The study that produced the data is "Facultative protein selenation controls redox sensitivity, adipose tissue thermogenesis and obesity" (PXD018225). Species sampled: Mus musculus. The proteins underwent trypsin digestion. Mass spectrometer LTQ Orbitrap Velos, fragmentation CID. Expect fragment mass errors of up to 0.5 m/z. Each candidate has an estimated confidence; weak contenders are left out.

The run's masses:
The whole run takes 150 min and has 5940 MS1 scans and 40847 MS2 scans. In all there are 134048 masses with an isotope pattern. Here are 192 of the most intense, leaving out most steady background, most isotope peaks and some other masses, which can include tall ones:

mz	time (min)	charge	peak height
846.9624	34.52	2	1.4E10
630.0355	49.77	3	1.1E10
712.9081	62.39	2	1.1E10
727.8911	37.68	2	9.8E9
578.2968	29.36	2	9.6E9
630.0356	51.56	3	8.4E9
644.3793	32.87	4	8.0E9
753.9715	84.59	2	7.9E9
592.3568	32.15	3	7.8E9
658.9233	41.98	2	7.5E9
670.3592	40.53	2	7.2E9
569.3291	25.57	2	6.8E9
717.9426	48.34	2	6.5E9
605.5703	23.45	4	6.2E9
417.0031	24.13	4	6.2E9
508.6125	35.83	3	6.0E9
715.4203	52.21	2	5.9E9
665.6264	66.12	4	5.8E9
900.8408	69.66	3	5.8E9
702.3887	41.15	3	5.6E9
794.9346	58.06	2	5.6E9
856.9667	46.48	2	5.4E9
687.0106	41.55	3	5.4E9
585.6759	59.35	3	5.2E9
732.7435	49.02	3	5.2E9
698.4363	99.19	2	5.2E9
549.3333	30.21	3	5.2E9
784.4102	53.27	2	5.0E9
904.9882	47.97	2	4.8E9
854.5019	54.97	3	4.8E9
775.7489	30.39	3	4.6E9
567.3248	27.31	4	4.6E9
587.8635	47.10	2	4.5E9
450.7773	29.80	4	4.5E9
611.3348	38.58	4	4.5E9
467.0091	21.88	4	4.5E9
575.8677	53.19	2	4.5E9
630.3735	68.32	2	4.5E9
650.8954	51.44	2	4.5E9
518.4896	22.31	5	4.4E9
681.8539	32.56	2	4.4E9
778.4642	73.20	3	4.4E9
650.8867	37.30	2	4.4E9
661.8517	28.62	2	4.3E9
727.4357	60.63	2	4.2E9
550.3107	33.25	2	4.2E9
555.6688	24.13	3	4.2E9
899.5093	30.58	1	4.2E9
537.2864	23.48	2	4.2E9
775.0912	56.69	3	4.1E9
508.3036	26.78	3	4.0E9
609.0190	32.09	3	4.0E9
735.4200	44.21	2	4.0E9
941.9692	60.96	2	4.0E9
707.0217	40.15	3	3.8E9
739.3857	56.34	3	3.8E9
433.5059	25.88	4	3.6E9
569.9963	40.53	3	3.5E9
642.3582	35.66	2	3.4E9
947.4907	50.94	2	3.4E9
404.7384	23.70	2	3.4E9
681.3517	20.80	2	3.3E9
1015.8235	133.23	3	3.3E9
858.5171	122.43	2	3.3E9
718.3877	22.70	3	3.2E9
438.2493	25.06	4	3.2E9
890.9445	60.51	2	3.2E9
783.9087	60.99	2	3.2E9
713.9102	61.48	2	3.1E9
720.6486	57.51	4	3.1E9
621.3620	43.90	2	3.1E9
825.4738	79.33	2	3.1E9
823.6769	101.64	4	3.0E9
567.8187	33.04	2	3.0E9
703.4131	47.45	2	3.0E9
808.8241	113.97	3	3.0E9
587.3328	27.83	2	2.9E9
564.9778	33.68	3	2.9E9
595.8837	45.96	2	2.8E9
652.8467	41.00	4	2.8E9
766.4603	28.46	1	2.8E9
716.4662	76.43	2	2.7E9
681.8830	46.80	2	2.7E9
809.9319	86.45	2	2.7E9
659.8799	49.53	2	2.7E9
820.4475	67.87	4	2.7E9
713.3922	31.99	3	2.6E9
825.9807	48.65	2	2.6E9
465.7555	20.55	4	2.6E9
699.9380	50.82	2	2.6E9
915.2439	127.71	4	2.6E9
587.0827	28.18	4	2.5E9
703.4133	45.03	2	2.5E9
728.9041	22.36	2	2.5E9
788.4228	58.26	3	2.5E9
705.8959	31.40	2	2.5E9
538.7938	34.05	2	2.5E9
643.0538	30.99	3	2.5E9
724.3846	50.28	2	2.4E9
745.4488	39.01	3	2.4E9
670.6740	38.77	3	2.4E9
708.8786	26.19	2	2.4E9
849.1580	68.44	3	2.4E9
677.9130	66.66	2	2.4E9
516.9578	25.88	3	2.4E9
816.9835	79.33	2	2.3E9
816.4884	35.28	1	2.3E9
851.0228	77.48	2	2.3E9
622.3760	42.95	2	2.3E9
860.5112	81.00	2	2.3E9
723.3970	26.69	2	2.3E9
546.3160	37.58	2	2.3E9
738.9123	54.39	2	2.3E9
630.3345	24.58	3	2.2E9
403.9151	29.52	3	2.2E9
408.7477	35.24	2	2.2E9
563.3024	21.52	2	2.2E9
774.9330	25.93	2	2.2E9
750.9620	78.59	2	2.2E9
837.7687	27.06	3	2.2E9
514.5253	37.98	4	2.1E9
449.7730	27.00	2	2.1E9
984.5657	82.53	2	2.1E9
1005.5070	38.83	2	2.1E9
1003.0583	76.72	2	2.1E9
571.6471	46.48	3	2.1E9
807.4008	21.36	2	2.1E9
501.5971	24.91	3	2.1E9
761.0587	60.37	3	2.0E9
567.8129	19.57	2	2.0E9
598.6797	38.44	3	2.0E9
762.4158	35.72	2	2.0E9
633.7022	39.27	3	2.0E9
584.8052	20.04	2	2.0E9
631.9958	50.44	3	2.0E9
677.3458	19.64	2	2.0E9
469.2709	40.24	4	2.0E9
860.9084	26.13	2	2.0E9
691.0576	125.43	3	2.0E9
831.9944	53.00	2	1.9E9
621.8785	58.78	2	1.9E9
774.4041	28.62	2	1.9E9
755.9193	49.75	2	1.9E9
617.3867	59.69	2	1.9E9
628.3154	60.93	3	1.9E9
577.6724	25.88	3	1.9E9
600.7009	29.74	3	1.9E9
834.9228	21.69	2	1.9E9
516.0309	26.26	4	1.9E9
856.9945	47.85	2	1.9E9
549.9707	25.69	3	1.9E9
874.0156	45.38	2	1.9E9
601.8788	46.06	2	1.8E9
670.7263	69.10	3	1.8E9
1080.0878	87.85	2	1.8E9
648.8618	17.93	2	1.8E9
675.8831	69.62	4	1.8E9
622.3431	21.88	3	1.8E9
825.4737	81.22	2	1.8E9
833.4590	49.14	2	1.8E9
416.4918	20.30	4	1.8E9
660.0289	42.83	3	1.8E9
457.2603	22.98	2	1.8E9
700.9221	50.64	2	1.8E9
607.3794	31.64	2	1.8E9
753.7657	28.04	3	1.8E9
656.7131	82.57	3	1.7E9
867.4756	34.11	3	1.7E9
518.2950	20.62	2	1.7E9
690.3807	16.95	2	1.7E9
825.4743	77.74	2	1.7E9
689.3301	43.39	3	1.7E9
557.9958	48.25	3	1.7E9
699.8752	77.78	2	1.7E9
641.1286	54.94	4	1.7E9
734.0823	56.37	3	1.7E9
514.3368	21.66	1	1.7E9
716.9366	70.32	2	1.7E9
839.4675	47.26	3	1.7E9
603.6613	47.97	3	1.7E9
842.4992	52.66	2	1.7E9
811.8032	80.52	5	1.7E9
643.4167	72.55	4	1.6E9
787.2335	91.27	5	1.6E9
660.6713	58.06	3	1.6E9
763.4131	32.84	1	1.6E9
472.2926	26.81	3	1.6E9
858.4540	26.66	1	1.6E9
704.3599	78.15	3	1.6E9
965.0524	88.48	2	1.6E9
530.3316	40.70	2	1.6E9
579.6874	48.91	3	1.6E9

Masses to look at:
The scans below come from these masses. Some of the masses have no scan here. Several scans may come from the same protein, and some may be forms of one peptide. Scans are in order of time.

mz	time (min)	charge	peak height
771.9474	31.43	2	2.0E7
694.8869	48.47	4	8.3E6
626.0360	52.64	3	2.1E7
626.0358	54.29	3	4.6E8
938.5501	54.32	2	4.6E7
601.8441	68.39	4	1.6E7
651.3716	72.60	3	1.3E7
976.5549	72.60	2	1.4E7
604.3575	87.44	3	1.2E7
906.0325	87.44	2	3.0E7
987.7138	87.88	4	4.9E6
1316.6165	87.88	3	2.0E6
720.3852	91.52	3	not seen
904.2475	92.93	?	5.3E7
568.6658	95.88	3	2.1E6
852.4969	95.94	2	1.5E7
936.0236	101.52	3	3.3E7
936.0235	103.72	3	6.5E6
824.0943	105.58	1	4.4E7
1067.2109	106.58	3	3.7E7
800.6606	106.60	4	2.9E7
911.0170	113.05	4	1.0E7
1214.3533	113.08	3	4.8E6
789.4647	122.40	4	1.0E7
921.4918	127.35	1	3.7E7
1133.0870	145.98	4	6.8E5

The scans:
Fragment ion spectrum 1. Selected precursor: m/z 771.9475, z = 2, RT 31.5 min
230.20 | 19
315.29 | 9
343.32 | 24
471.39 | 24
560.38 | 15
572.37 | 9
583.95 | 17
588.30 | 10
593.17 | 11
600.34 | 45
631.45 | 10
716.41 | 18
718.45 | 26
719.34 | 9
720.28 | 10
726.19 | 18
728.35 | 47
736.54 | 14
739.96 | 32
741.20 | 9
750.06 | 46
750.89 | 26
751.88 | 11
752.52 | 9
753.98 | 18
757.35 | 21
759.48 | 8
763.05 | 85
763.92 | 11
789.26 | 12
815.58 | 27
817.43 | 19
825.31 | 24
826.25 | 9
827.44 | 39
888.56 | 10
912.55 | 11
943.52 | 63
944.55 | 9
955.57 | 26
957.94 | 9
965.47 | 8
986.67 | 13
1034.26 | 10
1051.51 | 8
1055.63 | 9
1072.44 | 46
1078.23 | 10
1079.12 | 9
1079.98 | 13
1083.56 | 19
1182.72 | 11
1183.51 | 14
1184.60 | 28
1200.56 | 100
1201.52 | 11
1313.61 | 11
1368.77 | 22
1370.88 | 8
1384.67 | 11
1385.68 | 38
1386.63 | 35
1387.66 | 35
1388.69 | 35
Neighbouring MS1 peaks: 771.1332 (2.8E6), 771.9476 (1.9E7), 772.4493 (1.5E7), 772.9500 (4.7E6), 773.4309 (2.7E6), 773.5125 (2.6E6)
Peptide candidates:
1. (tmt)-IQEQVQQTLAR	0.99
Peak annotations: [(315.29, "a1"), (343.32, "b1"), (471.39, "b2"), (572.37, "a3"), (588.30, "y5"), (600.34, "b3"), (716.41, "y6"), (728.35, "b4"), (763.05, "parent-H2O++"), (815.58, "y7"), (827.44, "b5"), (943.52, "y8"), (944.55, "y8 13C"), (955.57, "b6"), (1055.63, "a7 or y9-NH3"), (1072.44, "y9"), (1083.56, "b7"), (1184.60, "b8"), (1200.56, "y10"), (1201.52, "y10 13C"), (1368.77, "b10")]

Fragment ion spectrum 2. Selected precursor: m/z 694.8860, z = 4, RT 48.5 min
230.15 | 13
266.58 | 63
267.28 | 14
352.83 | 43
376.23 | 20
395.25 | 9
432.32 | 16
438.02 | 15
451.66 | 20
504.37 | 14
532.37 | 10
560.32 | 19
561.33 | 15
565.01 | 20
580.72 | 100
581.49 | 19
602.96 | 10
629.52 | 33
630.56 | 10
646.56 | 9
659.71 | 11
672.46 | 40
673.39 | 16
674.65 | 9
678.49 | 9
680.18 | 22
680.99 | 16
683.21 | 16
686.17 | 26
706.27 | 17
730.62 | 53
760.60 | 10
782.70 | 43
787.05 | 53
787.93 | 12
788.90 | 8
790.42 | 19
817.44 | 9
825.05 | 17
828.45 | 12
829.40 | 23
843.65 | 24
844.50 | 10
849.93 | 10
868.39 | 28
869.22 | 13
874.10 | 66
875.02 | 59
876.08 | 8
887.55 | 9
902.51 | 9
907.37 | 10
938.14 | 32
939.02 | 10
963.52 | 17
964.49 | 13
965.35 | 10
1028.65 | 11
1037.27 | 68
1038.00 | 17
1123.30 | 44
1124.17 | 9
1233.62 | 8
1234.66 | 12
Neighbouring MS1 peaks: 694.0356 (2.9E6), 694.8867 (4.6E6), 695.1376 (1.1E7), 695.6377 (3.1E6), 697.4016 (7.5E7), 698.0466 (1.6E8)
Peptide candidates:
1. (tmt)-SDK(tmt)LPEEMALLQGSN(deam)GDK(tmt)R	0.95
Peak annotations: [(266.58, "y2++"), (352.83, "y4++"), (395.25, "b3++"), (432.32, "b2"), (532.37, "y2"), (565.01, "b6++"), (602.96, "y9++"), (629.52, "b7++"), (659.71, "y10++"), (730.62, "b9++"), (760.60, "y12++"), (782.70, "y17+++"), (787.05, "b10++"), (825.05, "y13++"), (843.65, "b11++"), (868.39, "b18+++"), (902.51, "b4"), (907.37, "b12++"), (938.14, "y15++"), (963.52, "y7"), (964.49, "y7 13C"), (1037.27, "b15++"), (1123.30, "b17++")]

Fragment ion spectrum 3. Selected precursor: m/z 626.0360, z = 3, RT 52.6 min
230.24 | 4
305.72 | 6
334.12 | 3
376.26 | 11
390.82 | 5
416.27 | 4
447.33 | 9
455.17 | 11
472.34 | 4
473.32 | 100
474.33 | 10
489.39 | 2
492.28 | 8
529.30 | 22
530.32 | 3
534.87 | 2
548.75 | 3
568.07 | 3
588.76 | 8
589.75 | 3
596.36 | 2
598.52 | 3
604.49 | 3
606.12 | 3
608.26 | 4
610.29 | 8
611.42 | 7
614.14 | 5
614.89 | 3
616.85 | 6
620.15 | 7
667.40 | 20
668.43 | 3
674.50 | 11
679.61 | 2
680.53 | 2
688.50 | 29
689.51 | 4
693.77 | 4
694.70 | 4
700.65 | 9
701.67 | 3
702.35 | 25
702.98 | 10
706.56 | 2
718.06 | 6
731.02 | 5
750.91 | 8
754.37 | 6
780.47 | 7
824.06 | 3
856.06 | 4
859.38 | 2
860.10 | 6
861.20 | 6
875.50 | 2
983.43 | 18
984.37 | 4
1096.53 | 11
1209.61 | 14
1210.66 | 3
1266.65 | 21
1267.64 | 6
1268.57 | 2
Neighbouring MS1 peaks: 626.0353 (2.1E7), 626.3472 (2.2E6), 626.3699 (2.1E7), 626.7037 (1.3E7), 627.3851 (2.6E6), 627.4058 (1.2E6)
Peptide candidates:
1. (tmt)-WLPQNDLLGHPK(tmt)	0.90
2. (tmt)-WIPQNDLLGHPK(tmt)	0.05
Peak annotations, taking the likeliest candidate: [(305.72, "y3++"), (334.12, "y4++"), (376.26, "y1"), (416.27, "b1"), (447.33, "y6++"), (473.32, "y2"), (474.33, "y2 13C"), (492.28, "b6++"), (529.30, "b2"), (530.32, "b2 13C"), (548.75, "b7++"), (610.29, "y3"), (667.40, "y4"), (668.43, "y4 13C"), (674.50, "y10++"), (702.35, "b10++"), (731.02, "y11++"), (750.91, "b11++"), (754.37, "b4"), (780.47, "y5"), (983.43, "b6"), (984.37, "b6 13C"), (1096.53, "b7"), (1209.61, "b8"), (1210.66, "b8 13C"), (1266.65, "b9"), (1267.64, "b9 13C")]

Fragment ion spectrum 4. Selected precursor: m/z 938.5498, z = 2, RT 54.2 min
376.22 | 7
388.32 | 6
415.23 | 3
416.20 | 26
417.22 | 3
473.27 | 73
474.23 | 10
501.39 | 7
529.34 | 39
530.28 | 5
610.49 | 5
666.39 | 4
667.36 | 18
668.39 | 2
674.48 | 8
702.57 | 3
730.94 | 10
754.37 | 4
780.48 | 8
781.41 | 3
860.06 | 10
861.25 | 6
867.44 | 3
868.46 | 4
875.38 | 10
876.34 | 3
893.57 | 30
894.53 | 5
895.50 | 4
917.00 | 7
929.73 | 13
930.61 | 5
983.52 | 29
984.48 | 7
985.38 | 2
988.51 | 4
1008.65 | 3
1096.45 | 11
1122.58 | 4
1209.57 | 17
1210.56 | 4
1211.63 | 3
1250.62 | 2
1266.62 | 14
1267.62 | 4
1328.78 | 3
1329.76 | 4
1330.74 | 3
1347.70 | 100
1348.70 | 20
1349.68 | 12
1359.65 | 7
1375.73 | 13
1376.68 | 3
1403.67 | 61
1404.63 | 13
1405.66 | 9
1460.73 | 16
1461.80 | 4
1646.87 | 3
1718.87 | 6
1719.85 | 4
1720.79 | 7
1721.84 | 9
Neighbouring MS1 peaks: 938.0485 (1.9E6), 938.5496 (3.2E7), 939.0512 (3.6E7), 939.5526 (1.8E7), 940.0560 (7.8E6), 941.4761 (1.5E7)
The same neutral mass as scan 3, at another charge, but 2 min later. The peaks in common include scan 3's b9, y1, y2, y3, y4, y5, y10++ and y11++.
Peptide candidates:
1. (tmt)-WLPQNDLLGHPK(tmt)	0.90
2. (tmt)-WIPQNDLLGHPK(tmt)	0.05
Peak annotations, taking the likeliest candidate: [(376.22, "y1"), (388.32, "a1"), (416.20, "b1"), (417.22, "b1 13C"), (473.27, "y2"), (474.23, "y2 13C"), (501.39, "a2"), (529.34, "b2"), (530.28, "b2 13C"), (610.49, "y3"), (667.36, "y4"), (668.39, "y4 13C"), (674.48, "y10++"), (730.94, "y11++"), (754.37, "b4"), (780.48, "y5"), (781.41, "y5 13C"), (868.46, "b5"), (893.57, "y6"), (894.53, "y6 13C"), (929.73, "parent-H2O++"), (983.52, "b6"), (984.48, "b6 13C"), (1008.65, "y7"), (1096.45, "b7"), (1122.58, "y8"), (1209.57, "b8"), (1210.56, "b8 13C"), (1250.62, "y9"), (1266.62, "b9"), (1267.62, "b9 13C"), (1329.76, "y10-H2O"), (1347.70, "y10"), (1348.70, "y10 13C"), (1375.73, "a10"), (1403.67, "b10"), (1404.63, "b10 13C"), (1460.73, "y11"), (1461.80, "y11 13C")]

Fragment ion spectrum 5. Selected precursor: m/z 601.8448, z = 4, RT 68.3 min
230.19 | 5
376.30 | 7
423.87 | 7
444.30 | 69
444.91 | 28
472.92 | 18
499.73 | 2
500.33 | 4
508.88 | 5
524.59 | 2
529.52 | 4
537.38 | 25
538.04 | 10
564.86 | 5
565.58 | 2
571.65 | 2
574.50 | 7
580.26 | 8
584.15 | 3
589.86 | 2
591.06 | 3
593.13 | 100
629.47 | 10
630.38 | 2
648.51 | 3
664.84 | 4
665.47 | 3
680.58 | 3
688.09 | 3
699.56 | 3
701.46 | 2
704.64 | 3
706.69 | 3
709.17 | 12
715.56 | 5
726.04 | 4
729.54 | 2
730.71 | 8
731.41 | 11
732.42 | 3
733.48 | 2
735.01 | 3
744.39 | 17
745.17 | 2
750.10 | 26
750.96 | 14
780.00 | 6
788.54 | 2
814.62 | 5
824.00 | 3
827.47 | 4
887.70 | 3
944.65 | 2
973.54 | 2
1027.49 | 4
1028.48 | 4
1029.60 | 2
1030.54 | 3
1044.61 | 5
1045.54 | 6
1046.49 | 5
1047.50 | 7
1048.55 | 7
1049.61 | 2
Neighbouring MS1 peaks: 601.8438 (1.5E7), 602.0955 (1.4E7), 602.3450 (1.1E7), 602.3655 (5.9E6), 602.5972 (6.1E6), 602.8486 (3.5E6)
Peptide candidates:
1. (tmt)-LK(tmt)EDLAEATESLESVRR	0.99
Peak annotations: [(472.92, "b4++"), (574.50, "y10++"), (629.47, "b7++ or y5-NH3"), (715.56, "b9++"), (744.39, "b16+++"), (788.54, "y14++")]

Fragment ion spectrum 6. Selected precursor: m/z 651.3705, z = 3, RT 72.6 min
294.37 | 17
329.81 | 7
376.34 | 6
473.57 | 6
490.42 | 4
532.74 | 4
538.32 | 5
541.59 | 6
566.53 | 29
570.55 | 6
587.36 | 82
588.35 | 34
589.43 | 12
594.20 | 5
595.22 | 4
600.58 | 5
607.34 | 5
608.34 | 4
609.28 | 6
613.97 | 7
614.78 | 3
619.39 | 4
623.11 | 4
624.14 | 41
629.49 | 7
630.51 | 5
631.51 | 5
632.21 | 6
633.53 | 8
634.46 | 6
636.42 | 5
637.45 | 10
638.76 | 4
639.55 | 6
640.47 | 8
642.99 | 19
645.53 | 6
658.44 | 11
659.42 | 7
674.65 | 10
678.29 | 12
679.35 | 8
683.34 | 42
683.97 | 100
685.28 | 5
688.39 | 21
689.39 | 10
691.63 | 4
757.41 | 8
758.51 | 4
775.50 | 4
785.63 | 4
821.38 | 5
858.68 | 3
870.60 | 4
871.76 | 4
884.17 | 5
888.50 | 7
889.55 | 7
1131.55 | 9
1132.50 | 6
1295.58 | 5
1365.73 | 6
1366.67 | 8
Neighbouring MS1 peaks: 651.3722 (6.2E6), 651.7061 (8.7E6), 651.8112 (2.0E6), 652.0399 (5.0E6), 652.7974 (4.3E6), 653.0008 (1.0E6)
Peptide candidates:
1. (tmt)-IMTISIGEGYAPNK(tmt)	0.99
Peak annotations: [(294.37, "y3++"), (329.81, "y4++"), (376.34, "y1"), (490.42, "y2"), (532.74, "y8++"), (566.53, "b9++"), (587.36, "y3"), (588.35, "y3 13C"), (640.47, "y4-H2O"), (658.44, "y4"), (674.65, "b11-H2O++"), (683.34, "b11++"), (688.39, "b4"), (757.41, "b5-H2O"), (758.51, "b5-H2O 13C"), (775.50, "b5"), (821.38, "y5"), (870.60, "b6-H2O"), (888.50, "b6"), (1131.55, "b9"), (1132.50, "b9 13C"), (1365.73, "b11")]

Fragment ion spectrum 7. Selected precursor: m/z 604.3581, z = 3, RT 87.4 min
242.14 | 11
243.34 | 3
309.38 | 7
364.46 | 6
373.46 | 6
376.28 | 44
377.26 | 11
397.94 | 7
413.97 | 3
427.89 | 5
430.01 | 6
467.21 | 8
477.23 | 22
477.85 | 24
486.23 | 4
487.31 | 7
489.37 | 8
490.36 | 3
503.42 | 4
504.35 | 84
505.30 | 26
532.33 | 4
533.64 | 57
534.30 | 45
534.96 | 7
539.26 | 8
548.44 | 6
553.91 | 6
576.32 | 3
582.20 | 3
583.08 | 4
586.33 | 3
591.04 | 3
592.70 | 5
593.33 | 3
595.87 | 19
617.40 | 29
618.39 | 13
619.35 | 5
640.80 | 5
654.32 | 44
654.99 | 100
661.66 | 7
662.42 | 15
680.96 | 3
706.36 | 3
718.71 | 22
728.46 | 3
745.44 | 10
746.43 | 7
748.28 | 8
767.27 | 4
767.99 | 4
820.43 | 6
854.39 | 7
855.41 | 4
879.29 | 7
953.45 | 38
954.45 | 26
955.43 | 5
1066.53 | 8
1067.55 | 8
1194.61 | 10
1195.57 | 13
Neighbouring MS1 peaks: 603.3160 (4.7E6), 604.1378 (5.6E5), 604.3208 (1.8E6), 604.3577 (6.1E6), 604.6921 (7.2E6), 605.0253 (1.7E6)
Peptide candidates:
1. (tmt)-LEGPC(nem)VLQIQK(tmt)	0.99
Peak annotations: [(309.38, "y3++"), (376.28, "y1"), (377.26, "y1 13C"), (427.89, "b5++"), (430.01, "y5++"), (477.23, "b6++"), (487.31, "y2-NH3"), (504.35, "y2"), (505.30, "y2 13C"), (533.64, "b7++"), (593.33, "y7++"), (617.40, "y3"), (618.39, "y3 13C"), (654.32, "b9++"), (718.71, "b10++"), (728.46, "y4-NH3"), (745.44, "y4"), (854.39, "b5"), (855.41, "b5 13C"), (953.45, "b6"), (954.45, "b6 13C"), (1066.53, "b7"), (1194.61, "b8")]

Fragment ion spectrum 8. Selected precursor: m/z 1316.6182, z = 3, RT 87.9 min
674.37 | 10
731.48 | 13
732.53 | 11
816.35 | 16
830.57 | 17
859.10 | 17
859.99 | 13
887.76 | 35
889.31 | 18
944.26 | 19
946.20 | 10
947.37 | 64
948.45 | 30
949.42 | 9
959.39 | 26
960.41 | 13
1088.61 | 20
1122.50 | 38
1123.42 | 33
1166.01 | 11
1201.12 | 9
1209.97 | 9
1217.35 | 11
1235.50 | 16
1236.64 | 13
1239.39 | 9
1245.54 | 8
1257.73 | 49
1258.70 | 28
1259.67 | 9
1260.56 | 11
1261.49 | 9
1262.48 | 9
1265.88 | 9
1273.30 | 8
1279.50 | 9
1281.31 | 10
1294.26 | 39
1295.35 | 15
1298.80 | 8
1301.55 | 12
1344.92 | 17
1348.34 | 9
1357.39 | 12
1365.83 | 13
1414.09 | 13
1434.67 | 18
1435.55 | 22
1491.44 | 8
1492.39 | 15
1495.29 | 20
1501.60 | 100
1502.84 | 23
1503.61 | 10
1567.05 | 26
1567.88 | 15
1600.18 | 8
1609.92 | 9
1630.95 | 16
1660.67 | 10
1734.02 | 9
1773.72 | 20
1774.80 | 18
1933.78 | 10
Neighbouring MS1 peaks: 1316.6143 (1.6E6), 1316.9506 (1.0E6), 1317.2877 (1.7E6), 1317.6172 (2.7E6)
Peptide candidates:
1. (tmt)-SNQEQMPTDSSPSGEEQLGGPC(nem)VLYC(nem)GPSNK(tmt)	0.99
Peak annotations: [(674.37, "y4"), (731.48, "y5"), (816.35, "b5"), (830.57, "y11++"), (859.10, "y12++"), (887.76, "y13++"), (947.37, "b6"), (948.45, "b6 13C"), (959.39, "y6"), (960.41, "y6 13C"), (1122.50, "y7"), (1123.42, "y7 13C"), (1166.01, "y18++"), (1235.50, "y8"), (1236.64, "y8 13C"), (1257.73, "y20++"), (1260.56, "b9"), (1261.49, "b9 13C"), (1301.55, "y21++"), (1344.92, "y22++"), (1357.39, "b23++"), (1414.09, "b24++"), (1434.67, "b11"), (1495.29, "b25++"), (1501.60, "y25++"), (1600.18, "b26-H2O++"), (1630.95, "y27++"), (1773.72, "y13"), (1774.80, "y13 13C"), (1933.78, "b16")]

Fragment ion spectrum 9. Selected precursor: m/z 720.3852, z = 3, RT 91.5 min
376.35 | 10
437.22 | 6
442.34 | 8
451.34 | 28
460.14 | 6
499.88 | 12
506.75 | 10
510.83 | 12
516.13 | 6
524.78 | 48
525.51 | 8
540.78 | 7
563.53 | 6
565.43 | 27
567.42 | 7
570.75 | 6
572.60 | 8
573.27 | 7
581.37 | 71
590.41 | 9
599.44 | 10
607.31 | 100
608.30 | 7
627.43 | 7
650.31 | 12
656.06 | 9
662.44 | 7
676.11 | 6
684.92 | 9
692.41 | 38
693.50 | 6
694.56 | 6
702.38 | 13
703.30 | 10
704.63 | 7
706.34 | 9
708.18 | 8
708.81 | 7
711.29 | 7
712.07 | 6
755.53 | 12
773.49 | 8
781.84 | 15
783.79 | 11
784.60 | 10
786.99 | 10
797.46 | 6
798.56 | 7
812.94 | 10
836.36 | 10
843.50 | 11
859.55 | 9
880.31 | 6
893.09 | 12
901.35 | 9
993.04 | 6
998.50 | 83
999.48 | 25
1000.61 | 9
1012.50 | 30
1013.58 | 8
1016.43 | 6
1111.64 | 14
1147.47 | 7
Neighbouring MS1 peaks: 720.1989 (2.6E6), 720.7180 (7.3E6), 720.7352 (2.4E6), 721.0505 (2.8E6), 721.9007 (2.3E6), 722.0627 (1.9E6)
Peptide candidates:
1. (tmt)-TFGN(deam)NHFLPGASLMGPLR	0.85
2. (tmt)-TFGNN(deam)HFLPGASLMGPLR	0.10
Peak annotations, taking the likeliest candidate: [(451.34, "y9++ or b6++"), (499.88, "y10++"), (524.78, "b7++"), (573.27, "y5"), (581.37, "b8++"), (650.31, "b4"), (684.92, "b11-H2O++"), (755.53, "y14++"), (773.49, "y7"), (812.94, "y15++"), (859.55, "b14++"), (901.35, "b6 or y9"), (993.04, "b17++"), (998.50, "y10"), (999.48, "y10 13C"), (1111.64, "y11")]

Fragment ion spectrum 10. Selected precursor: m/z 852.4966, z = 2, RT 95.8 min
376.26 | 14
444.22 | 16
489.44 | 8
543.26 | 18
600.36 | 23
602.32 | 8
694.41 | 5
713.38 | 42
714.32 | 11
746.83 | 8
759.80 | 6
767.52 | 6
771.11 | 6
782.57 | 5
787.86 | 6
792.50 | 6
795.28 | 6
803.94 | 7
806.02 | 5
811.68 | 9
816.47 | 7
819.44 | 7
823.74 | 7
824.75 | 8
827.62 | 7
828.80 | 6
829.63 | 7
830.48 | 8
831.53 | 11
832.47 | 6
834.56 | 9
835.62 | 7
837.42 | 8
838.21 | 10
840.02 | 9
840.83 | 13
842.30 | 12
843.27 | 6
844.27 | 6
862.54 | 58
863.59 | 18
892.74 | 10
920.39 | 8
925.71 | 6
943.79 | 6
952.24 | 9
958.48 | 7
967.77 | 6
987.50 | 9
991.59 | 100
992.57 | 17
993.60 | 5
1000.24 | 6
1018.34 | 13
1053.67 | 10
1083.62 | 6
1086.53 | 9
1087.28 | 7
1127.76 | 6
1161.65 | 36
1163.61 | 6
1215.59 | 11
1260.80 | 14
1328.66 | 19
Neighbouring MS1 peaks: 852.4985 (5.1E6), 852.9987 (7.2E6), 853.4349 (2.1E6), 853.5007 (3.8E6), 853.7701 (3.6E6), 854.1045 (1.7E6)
Peptide candidates:
1. (ac)-SSQVVGIEPLYIK(tmt)	0.99
Peak annotations: [(376.26, "y1"), (444.22, "b4"), (489.44, "y2"), (543.26, "b5"), (600.36, "b6"), (713.38, "b7"), (714.32, "b7 13C"), (842.30, "b8"), (843.27, "b8 13C"), (862.54, "y5"), (863.59, "y5 13C"), (991.59, "y6"), (992.57, "y6 13C"), (1161.65, "y8"), (1215.59, "b11"), (1260.80, "y9"), (1328.66, "b12")]

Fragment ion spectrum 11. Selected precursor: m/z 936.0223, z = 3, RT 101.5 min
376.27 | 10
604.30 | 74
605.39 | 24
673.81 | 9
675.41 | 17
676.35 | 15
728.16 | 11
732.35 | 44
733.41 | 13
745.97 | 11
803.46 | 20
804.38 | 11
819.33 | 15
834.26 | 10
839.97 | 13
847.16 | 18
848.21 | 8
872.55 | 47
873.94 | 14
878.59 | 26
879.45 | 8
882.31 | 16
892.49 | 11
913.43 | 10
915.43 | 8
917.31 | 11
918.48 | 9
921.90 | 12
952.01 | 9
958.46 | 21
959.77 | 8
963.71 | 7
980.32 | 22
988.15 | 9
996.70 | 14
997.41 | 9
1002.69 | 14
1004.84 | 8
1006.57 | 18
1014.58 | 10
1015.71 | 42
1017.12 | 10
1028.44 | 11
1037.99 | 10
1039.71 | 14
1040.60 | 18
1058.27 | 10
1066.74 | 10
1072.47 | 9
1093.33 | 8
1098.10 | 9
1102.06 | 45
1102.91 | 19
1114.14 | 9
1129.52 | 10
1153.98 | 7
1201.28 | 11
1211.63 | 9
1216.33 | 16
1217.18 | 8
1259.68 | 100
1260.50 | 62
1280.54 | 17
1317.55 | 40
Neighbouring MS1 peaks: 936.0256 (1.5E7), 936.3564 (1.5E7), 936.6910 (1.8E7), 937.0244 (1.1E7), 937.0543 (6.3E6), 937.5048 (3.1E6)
Peptide candidates:
1. (ac)-MDPNC(nem)SC(nem)ASDGSC(nem)SC(nem)AGAC(nem)K(tmt)	0.99
Peak annotations: [(376.27, "y1"), (604.30, "y2"), (605.39, "y2 13C"), (673.81, "y8++"), (675.41, "y3"), (728.16, "b5"), (732.35, "y4"), (733.41, "y4 13C"), (745.97, "y10++"), (803.46, "y5 or y11++"), (847.16, "y12++"), (882.31, "y13++"), (996.70, "y14++"), (1002.69, "b15++"), (1037.99, "b16++"), (1066.74, "b17++"), (1102.06, "b18++"), (1153.98, "y16++"), (1201.28, "b9"), (1259.68, "y18++")]

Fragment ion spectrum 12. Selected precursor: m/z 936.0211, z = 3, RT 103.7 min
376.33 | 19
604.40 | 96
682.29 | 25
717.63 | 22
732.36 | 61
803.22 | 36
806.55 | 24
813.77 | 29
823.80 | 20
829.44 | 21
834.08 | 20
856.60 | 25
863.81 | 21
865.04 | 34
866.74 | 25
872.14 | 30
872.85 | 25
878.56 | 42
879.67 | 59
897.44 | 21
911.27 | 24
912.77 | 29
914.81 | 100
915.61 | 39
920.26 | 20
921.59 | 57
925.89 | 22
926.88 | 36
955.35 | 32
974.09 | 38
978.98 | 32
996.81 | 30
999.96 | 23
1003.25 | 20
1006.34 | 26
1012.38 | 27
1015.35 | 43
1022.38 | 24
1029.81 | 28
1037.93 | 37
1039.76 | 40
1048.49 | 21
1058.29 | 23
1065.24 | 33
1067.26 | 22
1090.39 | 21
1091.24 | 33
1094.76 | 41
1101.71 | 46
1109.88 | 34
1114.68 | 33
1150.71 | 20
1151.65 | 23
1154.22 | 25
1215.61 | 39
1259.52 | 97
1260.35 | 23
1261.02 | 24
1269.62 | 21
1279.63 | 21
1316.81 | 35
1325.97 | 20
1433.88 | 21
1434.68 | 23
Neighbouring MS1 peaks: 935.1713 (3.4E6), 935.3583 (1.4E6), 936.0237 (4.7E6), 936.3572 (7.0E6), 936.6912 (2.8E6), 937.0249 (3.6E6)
The same precursor as scan 11, but 2 min later. Recurring here: that scan's b16++, y1, y2, y4, y14++, y16++ and y18++.
Peptide candidates:
1. (ac)-MDPNC(nem)SC(nem)ASDGSC(nem)SC(nem)AGAC(nem)K(tmt)	0.99
Peak annotations: [(376.33, "y1"), (604.40, "y2"), (717.63, "y9++"), (732.36, "y4"), (803.22, "y11++ or y5"), (996.81, "y14++"), (1037.93, "b16++"), (1039.76, "y15++"), (1154.22, "y16++"), (1259.52, "y18++"), (1433.88, "y9")]

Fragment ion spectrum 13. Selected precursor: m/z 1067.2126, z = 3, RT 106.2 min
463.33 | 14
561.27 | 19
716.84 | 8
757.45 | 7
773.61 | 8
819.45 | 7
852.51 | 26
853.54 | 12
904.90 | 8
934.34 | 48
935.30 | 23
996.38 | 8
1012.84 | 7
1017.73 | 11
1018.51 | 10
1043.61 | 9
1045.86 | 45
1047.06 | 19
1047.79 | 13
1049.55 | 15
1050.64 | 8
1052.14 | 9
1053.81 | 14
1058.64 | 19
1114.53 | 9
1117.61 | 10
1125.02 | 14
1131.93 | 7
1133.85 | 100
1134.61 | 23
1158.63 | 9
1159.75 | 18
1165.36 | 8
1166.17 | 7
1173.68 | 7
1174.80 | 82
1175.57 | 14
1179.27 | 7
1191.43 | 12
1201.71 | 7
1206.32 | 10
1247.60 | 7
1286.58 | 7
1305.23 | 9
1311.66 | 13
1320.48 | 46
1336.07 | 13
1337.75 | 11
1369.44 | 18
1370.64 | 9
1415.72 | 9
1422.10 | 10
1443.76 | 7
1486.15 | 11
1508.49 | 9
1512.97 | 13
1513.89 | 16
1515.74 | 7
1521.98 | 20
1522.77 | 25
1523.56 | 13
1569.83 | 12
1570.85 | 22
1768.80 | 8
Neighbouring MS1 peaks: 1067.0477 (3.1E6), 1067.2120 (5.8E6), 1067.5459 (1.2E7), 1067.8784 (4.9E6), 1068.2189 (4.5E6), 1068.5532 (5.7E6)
Peptide candidates:
1. (tmt)-SEDEEDLGTARPSAPSTLFDFLESK(tmt)	0.90
Peak annotations: [(463.33, "y2"), (561.27, "b3"), (716.84, "b11++"), (819.45, "b5"), (852.51, "y5"), (853.54, "y5 13C"), (934.34, "b6"), (935.30, "b6 13C"), (1043.61, "b18++"), (1114.53, "y7"), (1133.85, "y19++"), (1174.80, "b20++"), (1191.43, "y20++"), (1320.48, "y22++"), (1369.44, "b23++"), (1415.72, "y10")]

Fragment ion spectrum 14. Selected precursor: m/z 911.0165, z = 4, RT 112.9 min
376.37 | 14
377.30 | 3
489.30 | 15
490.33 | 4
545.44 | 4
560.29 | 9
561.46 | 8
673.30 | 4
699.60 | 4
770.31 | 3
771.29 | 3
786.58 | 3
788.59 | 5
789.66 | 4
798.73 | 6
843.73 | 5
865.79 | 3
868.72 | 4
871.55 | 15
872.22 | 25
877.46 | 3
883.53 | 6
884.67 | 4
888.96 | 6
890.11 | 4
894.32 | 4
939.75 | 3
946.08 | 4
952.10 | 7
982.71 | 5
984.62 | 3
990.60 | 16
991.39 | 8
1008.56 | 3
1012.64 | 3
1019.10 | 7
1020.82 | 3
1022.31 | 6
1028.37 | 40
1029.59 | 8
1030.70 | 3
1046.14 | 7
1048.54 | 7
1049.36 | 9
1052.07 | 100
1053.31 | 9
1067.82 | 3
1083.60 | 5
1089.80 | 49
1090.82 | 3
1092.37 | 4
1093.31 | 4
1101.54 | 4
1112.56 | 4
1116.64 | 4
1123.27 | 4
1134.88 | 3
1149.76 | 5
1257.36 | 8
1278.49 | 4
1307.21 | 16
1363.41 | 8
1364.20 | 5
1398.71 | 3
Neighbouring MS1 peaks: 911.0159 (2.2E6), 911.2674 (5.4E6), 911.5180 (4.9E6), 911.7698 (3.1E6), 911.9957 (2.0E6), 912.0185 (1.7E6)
Peptide candidates:
1. (tmt)-EIGQLIVQSAEDPEK(tmt)SDSQVIQDIALK(tmt)	0.99
Peak annotations: [(376.37, "y1"), (377.30, "y1 13C"), (489.30, "y2"), (490.33, "y2 13C"), (560.29, "y3"), (788.59, "y5"), (883.53, "b6"), (982.71, "b7"), (1029.59, "y7"), (1030.70, "y7 13C"), (1048.54, "b15++"), (1149.76, "b17++"), (1257.36, "b19++ or y19-H2O++"), (1363.41, "b21++")]

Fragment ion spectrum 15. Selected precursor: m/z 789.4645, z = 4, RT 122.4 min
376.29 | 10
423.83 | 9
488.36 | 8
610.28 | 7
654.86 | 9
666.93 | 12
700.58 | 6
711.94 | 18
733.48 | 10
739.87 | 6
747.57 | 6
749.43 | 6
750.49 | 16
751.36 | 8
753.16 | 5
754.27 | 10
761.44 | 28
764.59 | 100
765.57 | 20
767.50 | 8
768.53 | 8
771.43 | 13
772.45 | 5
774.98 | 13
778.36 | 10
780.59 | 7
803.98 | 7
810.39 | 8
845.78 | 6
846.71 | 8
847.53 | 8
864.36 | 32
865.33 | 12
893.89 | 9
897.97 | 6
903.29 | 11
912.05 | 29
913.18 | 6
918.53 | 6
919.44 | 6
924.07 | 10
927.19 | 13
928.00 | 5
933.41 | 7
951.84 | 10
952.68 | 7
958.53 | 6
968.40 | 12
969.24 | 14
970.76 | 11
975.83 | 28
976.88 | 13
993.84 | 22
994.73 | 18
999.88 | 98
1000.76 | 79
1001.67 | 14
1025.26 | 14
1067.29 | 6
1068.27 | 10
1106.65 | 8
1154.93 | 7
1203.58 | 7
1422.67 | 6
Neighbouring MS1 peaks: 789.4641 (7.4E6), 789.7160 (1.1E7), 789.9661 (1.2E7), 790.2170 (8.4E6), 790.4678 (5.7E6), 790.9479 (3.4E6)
Peptide candidates:
1. (tmt)-ATFAEDSK(tmt)NIASEIIMEIK(tmt)K(tmt)	0.99
Peak annotations: [(376.29, "y1"), (488.36, "y4++"), (654.86, "b8++"), (666.93, "y7++"), (711.94, "b9++"), (733.48, "y2"), (749.43, "b5"), (764.59, "y14+++"), (768.53, "b10++"), (774.98, "y9++"), (803.98, "b11++"), (810.39, "y10++"), (846.71, "y3"), (847.53, "b12++"), (864.36, "b6"), (865.33, "b6 13C"), (912.05, "b13++"), (924.07, "y12++"), (933.41, "b7-H2O"), (968.40, "b14++"), (975.83, "y4"), (976.88, "y4 13C"), (1025.26, "b15++"), (1106.65, "y5"), (1422.67, "b9")]

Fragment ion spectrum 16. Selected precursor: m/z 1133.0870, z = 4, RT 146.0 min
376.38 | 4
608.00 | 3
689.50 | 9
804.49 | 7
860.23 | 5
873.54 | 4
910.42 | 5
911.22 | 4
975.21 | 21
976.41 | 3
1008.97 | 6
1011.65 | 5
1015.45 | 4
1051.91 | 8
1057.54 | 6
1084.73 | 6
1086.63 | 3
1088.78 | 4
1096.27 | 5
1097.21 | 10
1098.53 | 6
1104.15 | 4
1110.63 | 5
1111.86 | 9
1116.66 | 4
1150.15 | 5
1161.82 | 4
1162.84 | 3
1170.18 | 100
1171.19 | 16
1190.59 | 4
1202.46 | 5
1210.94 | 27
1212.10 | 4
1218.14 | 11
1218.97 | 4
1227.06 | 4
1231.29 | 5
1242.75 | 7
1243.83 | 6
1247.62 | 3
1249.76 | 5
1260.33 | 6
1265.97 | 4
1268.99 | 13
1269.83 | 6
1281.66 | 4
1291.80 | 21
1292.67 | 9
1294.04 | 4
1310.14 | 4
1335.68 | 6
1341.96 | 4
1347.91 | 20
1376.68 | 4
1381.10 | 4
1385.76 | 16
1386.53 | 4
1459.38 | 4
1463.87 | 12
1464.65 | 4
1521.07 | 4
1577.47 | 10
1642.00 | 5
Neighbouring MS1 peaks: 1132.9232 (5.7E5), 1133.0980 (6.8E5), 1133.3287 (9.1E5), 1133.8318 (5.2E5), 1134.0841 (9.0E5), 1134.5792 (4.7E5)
Peptide candidates:
1. (tmt)-FTYSEK(tmt)YPDETPLYEIFSQENLEDNDVSDILK(tmt)	0.90
Peak annotations: [(376.38, "y1"), (608.00, "b6++"), (689.50, "b7++"), (804.49, "y5"), (910.42, "b11++"), (1097.21, "b14++"), (1161.82, "b15++"), (1218.14, "b16++"), (1247.62, "y9"), (1291.80, "b17++"), (1376.68, "y10"), (1463.87, "b20++"), (1577.47, "b22++"), (1642.00, "b23++")]

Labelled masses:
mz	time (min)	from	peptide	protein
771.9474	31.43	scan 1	(tmt)-IQEQVQQTLAR	Pkp2
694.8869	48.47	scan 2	(tmt)-SDK(tmt)LPEEMALLQGSN(deam)GDK(tmt)R	Mcam
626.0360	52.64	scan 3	(tmt)-WLPQNDLLGHPK(tmt)	Ugt1a6 (or a close relative)
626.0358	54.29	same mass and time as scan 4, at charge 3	(tmt)-WLPQNDLLGHPK(tmt)	Ugt1a6 (or a close relative)
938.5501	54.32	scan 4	(tmt)-WLPQNDLLGHPK(tmt)	Ugt1a6 (or a close relative)
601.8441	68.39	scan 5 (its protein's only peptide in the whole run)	(tmt)-LK(tmt)EDLAEATESLESVRR	Mcub (rests on one peptide)
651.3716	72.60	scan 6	(tmt)-IMTISIGEGYAPNK(tmt)	Pkp2
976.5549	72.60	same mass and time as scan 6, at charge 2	(tmt)-IMTISIGEGYAPNK(tmt)	Pkp2
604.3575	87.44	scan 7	(tmt)-LEGPC(nem)VLQIQK(tmt)	Tdrd3
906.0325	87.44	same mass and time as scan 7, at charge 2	(tmt)-LEGPC(nem)VLQIQK(tmt)	Tdrd3
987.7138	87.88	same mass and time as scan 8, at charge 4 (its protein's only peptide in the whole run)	(tmt)-SNQEQMPTDSSPSGEEQLGGPC(nem)VLYC(nem)GPSNK(tmt)	Helz2 (rests on one peptide)
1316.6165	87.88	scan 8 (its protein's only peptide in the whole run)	(tmt)-SNQEQMPTDSSPSGEEQLGGPC(nem)VLYC(nem)GPSNK(tmt)	Helz2 (rests on one peptide)
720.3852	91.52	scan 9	(tmt)-TFGN(deam)NHFLPGASLMGPLR (site uncertain)	Ugt1a6
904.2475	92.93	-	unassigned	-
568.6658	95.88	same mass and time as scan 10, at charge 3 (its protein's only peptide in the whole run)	(ac)-SSQVVGIEPLYIK(tmt)	Esrra (rests on one peptide)
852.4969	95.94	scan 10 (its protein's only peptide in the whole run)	(ac)-SSQVVGIEPLYIK(tmt)	Esrra (rests on one peptide)
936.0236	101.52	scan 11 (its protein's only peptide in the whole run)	(ac)-MDPNC(nem)SC(nem)ASDGSC(nem)SC(nem)AGAC(nem)K(tmt)	Mt2 (rests on one peptide)
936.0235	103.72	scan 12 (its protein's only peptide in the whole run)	(ac)-MDPNC(nem)SC(nem)ASDGSC(nem)SC(nem)AGAC(nem)K(tmt)	Mt2 (rests on one peptide)
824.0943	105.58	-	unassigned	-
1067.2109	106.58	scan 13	(tmt)-SEDEEDLGTARPSAPSTLFDFLESK(tmt)	Tdrd3
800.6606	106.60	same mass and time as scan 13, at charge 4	(tmt)-SEDEEDLGTARPSAPSTLFDFLESK(tmt)	Tdrd3
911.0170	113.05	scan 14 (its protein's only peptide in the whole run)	(tmt)-EIGQLIVQSAEDPEK(tmt)SDSQVIQDIALK(tmt)	Dennd10 (rests on one peptide)
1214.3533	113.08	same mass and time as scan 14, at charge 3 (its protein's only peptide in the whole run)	(tmt)-EIGQLIVQSAEDPEK(tmt)SDSQVIQDIALK(tmt)	Dennd10 (rests on one peptide)
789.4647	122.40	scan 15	(tmt)-ATFAEDSK(tmt)NIASEIIMEIK(tmt)K(tmt)	Ece1
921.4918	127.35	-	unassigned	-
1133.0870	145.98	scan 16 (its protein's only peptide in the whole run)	(tmt)-FTYSEK(tmt)YPDETPLYEIFSQENLEDNDVSDILK(tmt)	Rwdd1 (rests on one peptide)

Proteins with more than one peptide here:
- Scans 1 and 6: 2 peptides of Plakophilin-2 (Pkp2, Q9CQ73). These scans cover residues 56-66 and 736-749 of its 795 residues.
- Scans 3, 4 and 9: 2 peptides of UDP-glucuronosyltransferase 1A6 (Ugt1a6, Q64435). These scans cover residues 93-110 and 352-363 of its 531 residues. 1 of the peptides could also come from a close relative.
- Scans 7 and 13: 2 peptides of Tudor domain-containing protein 3 (Tdrd3, Q91W18). These scans cover residues 65-75 and 349-373 of its 743 residues.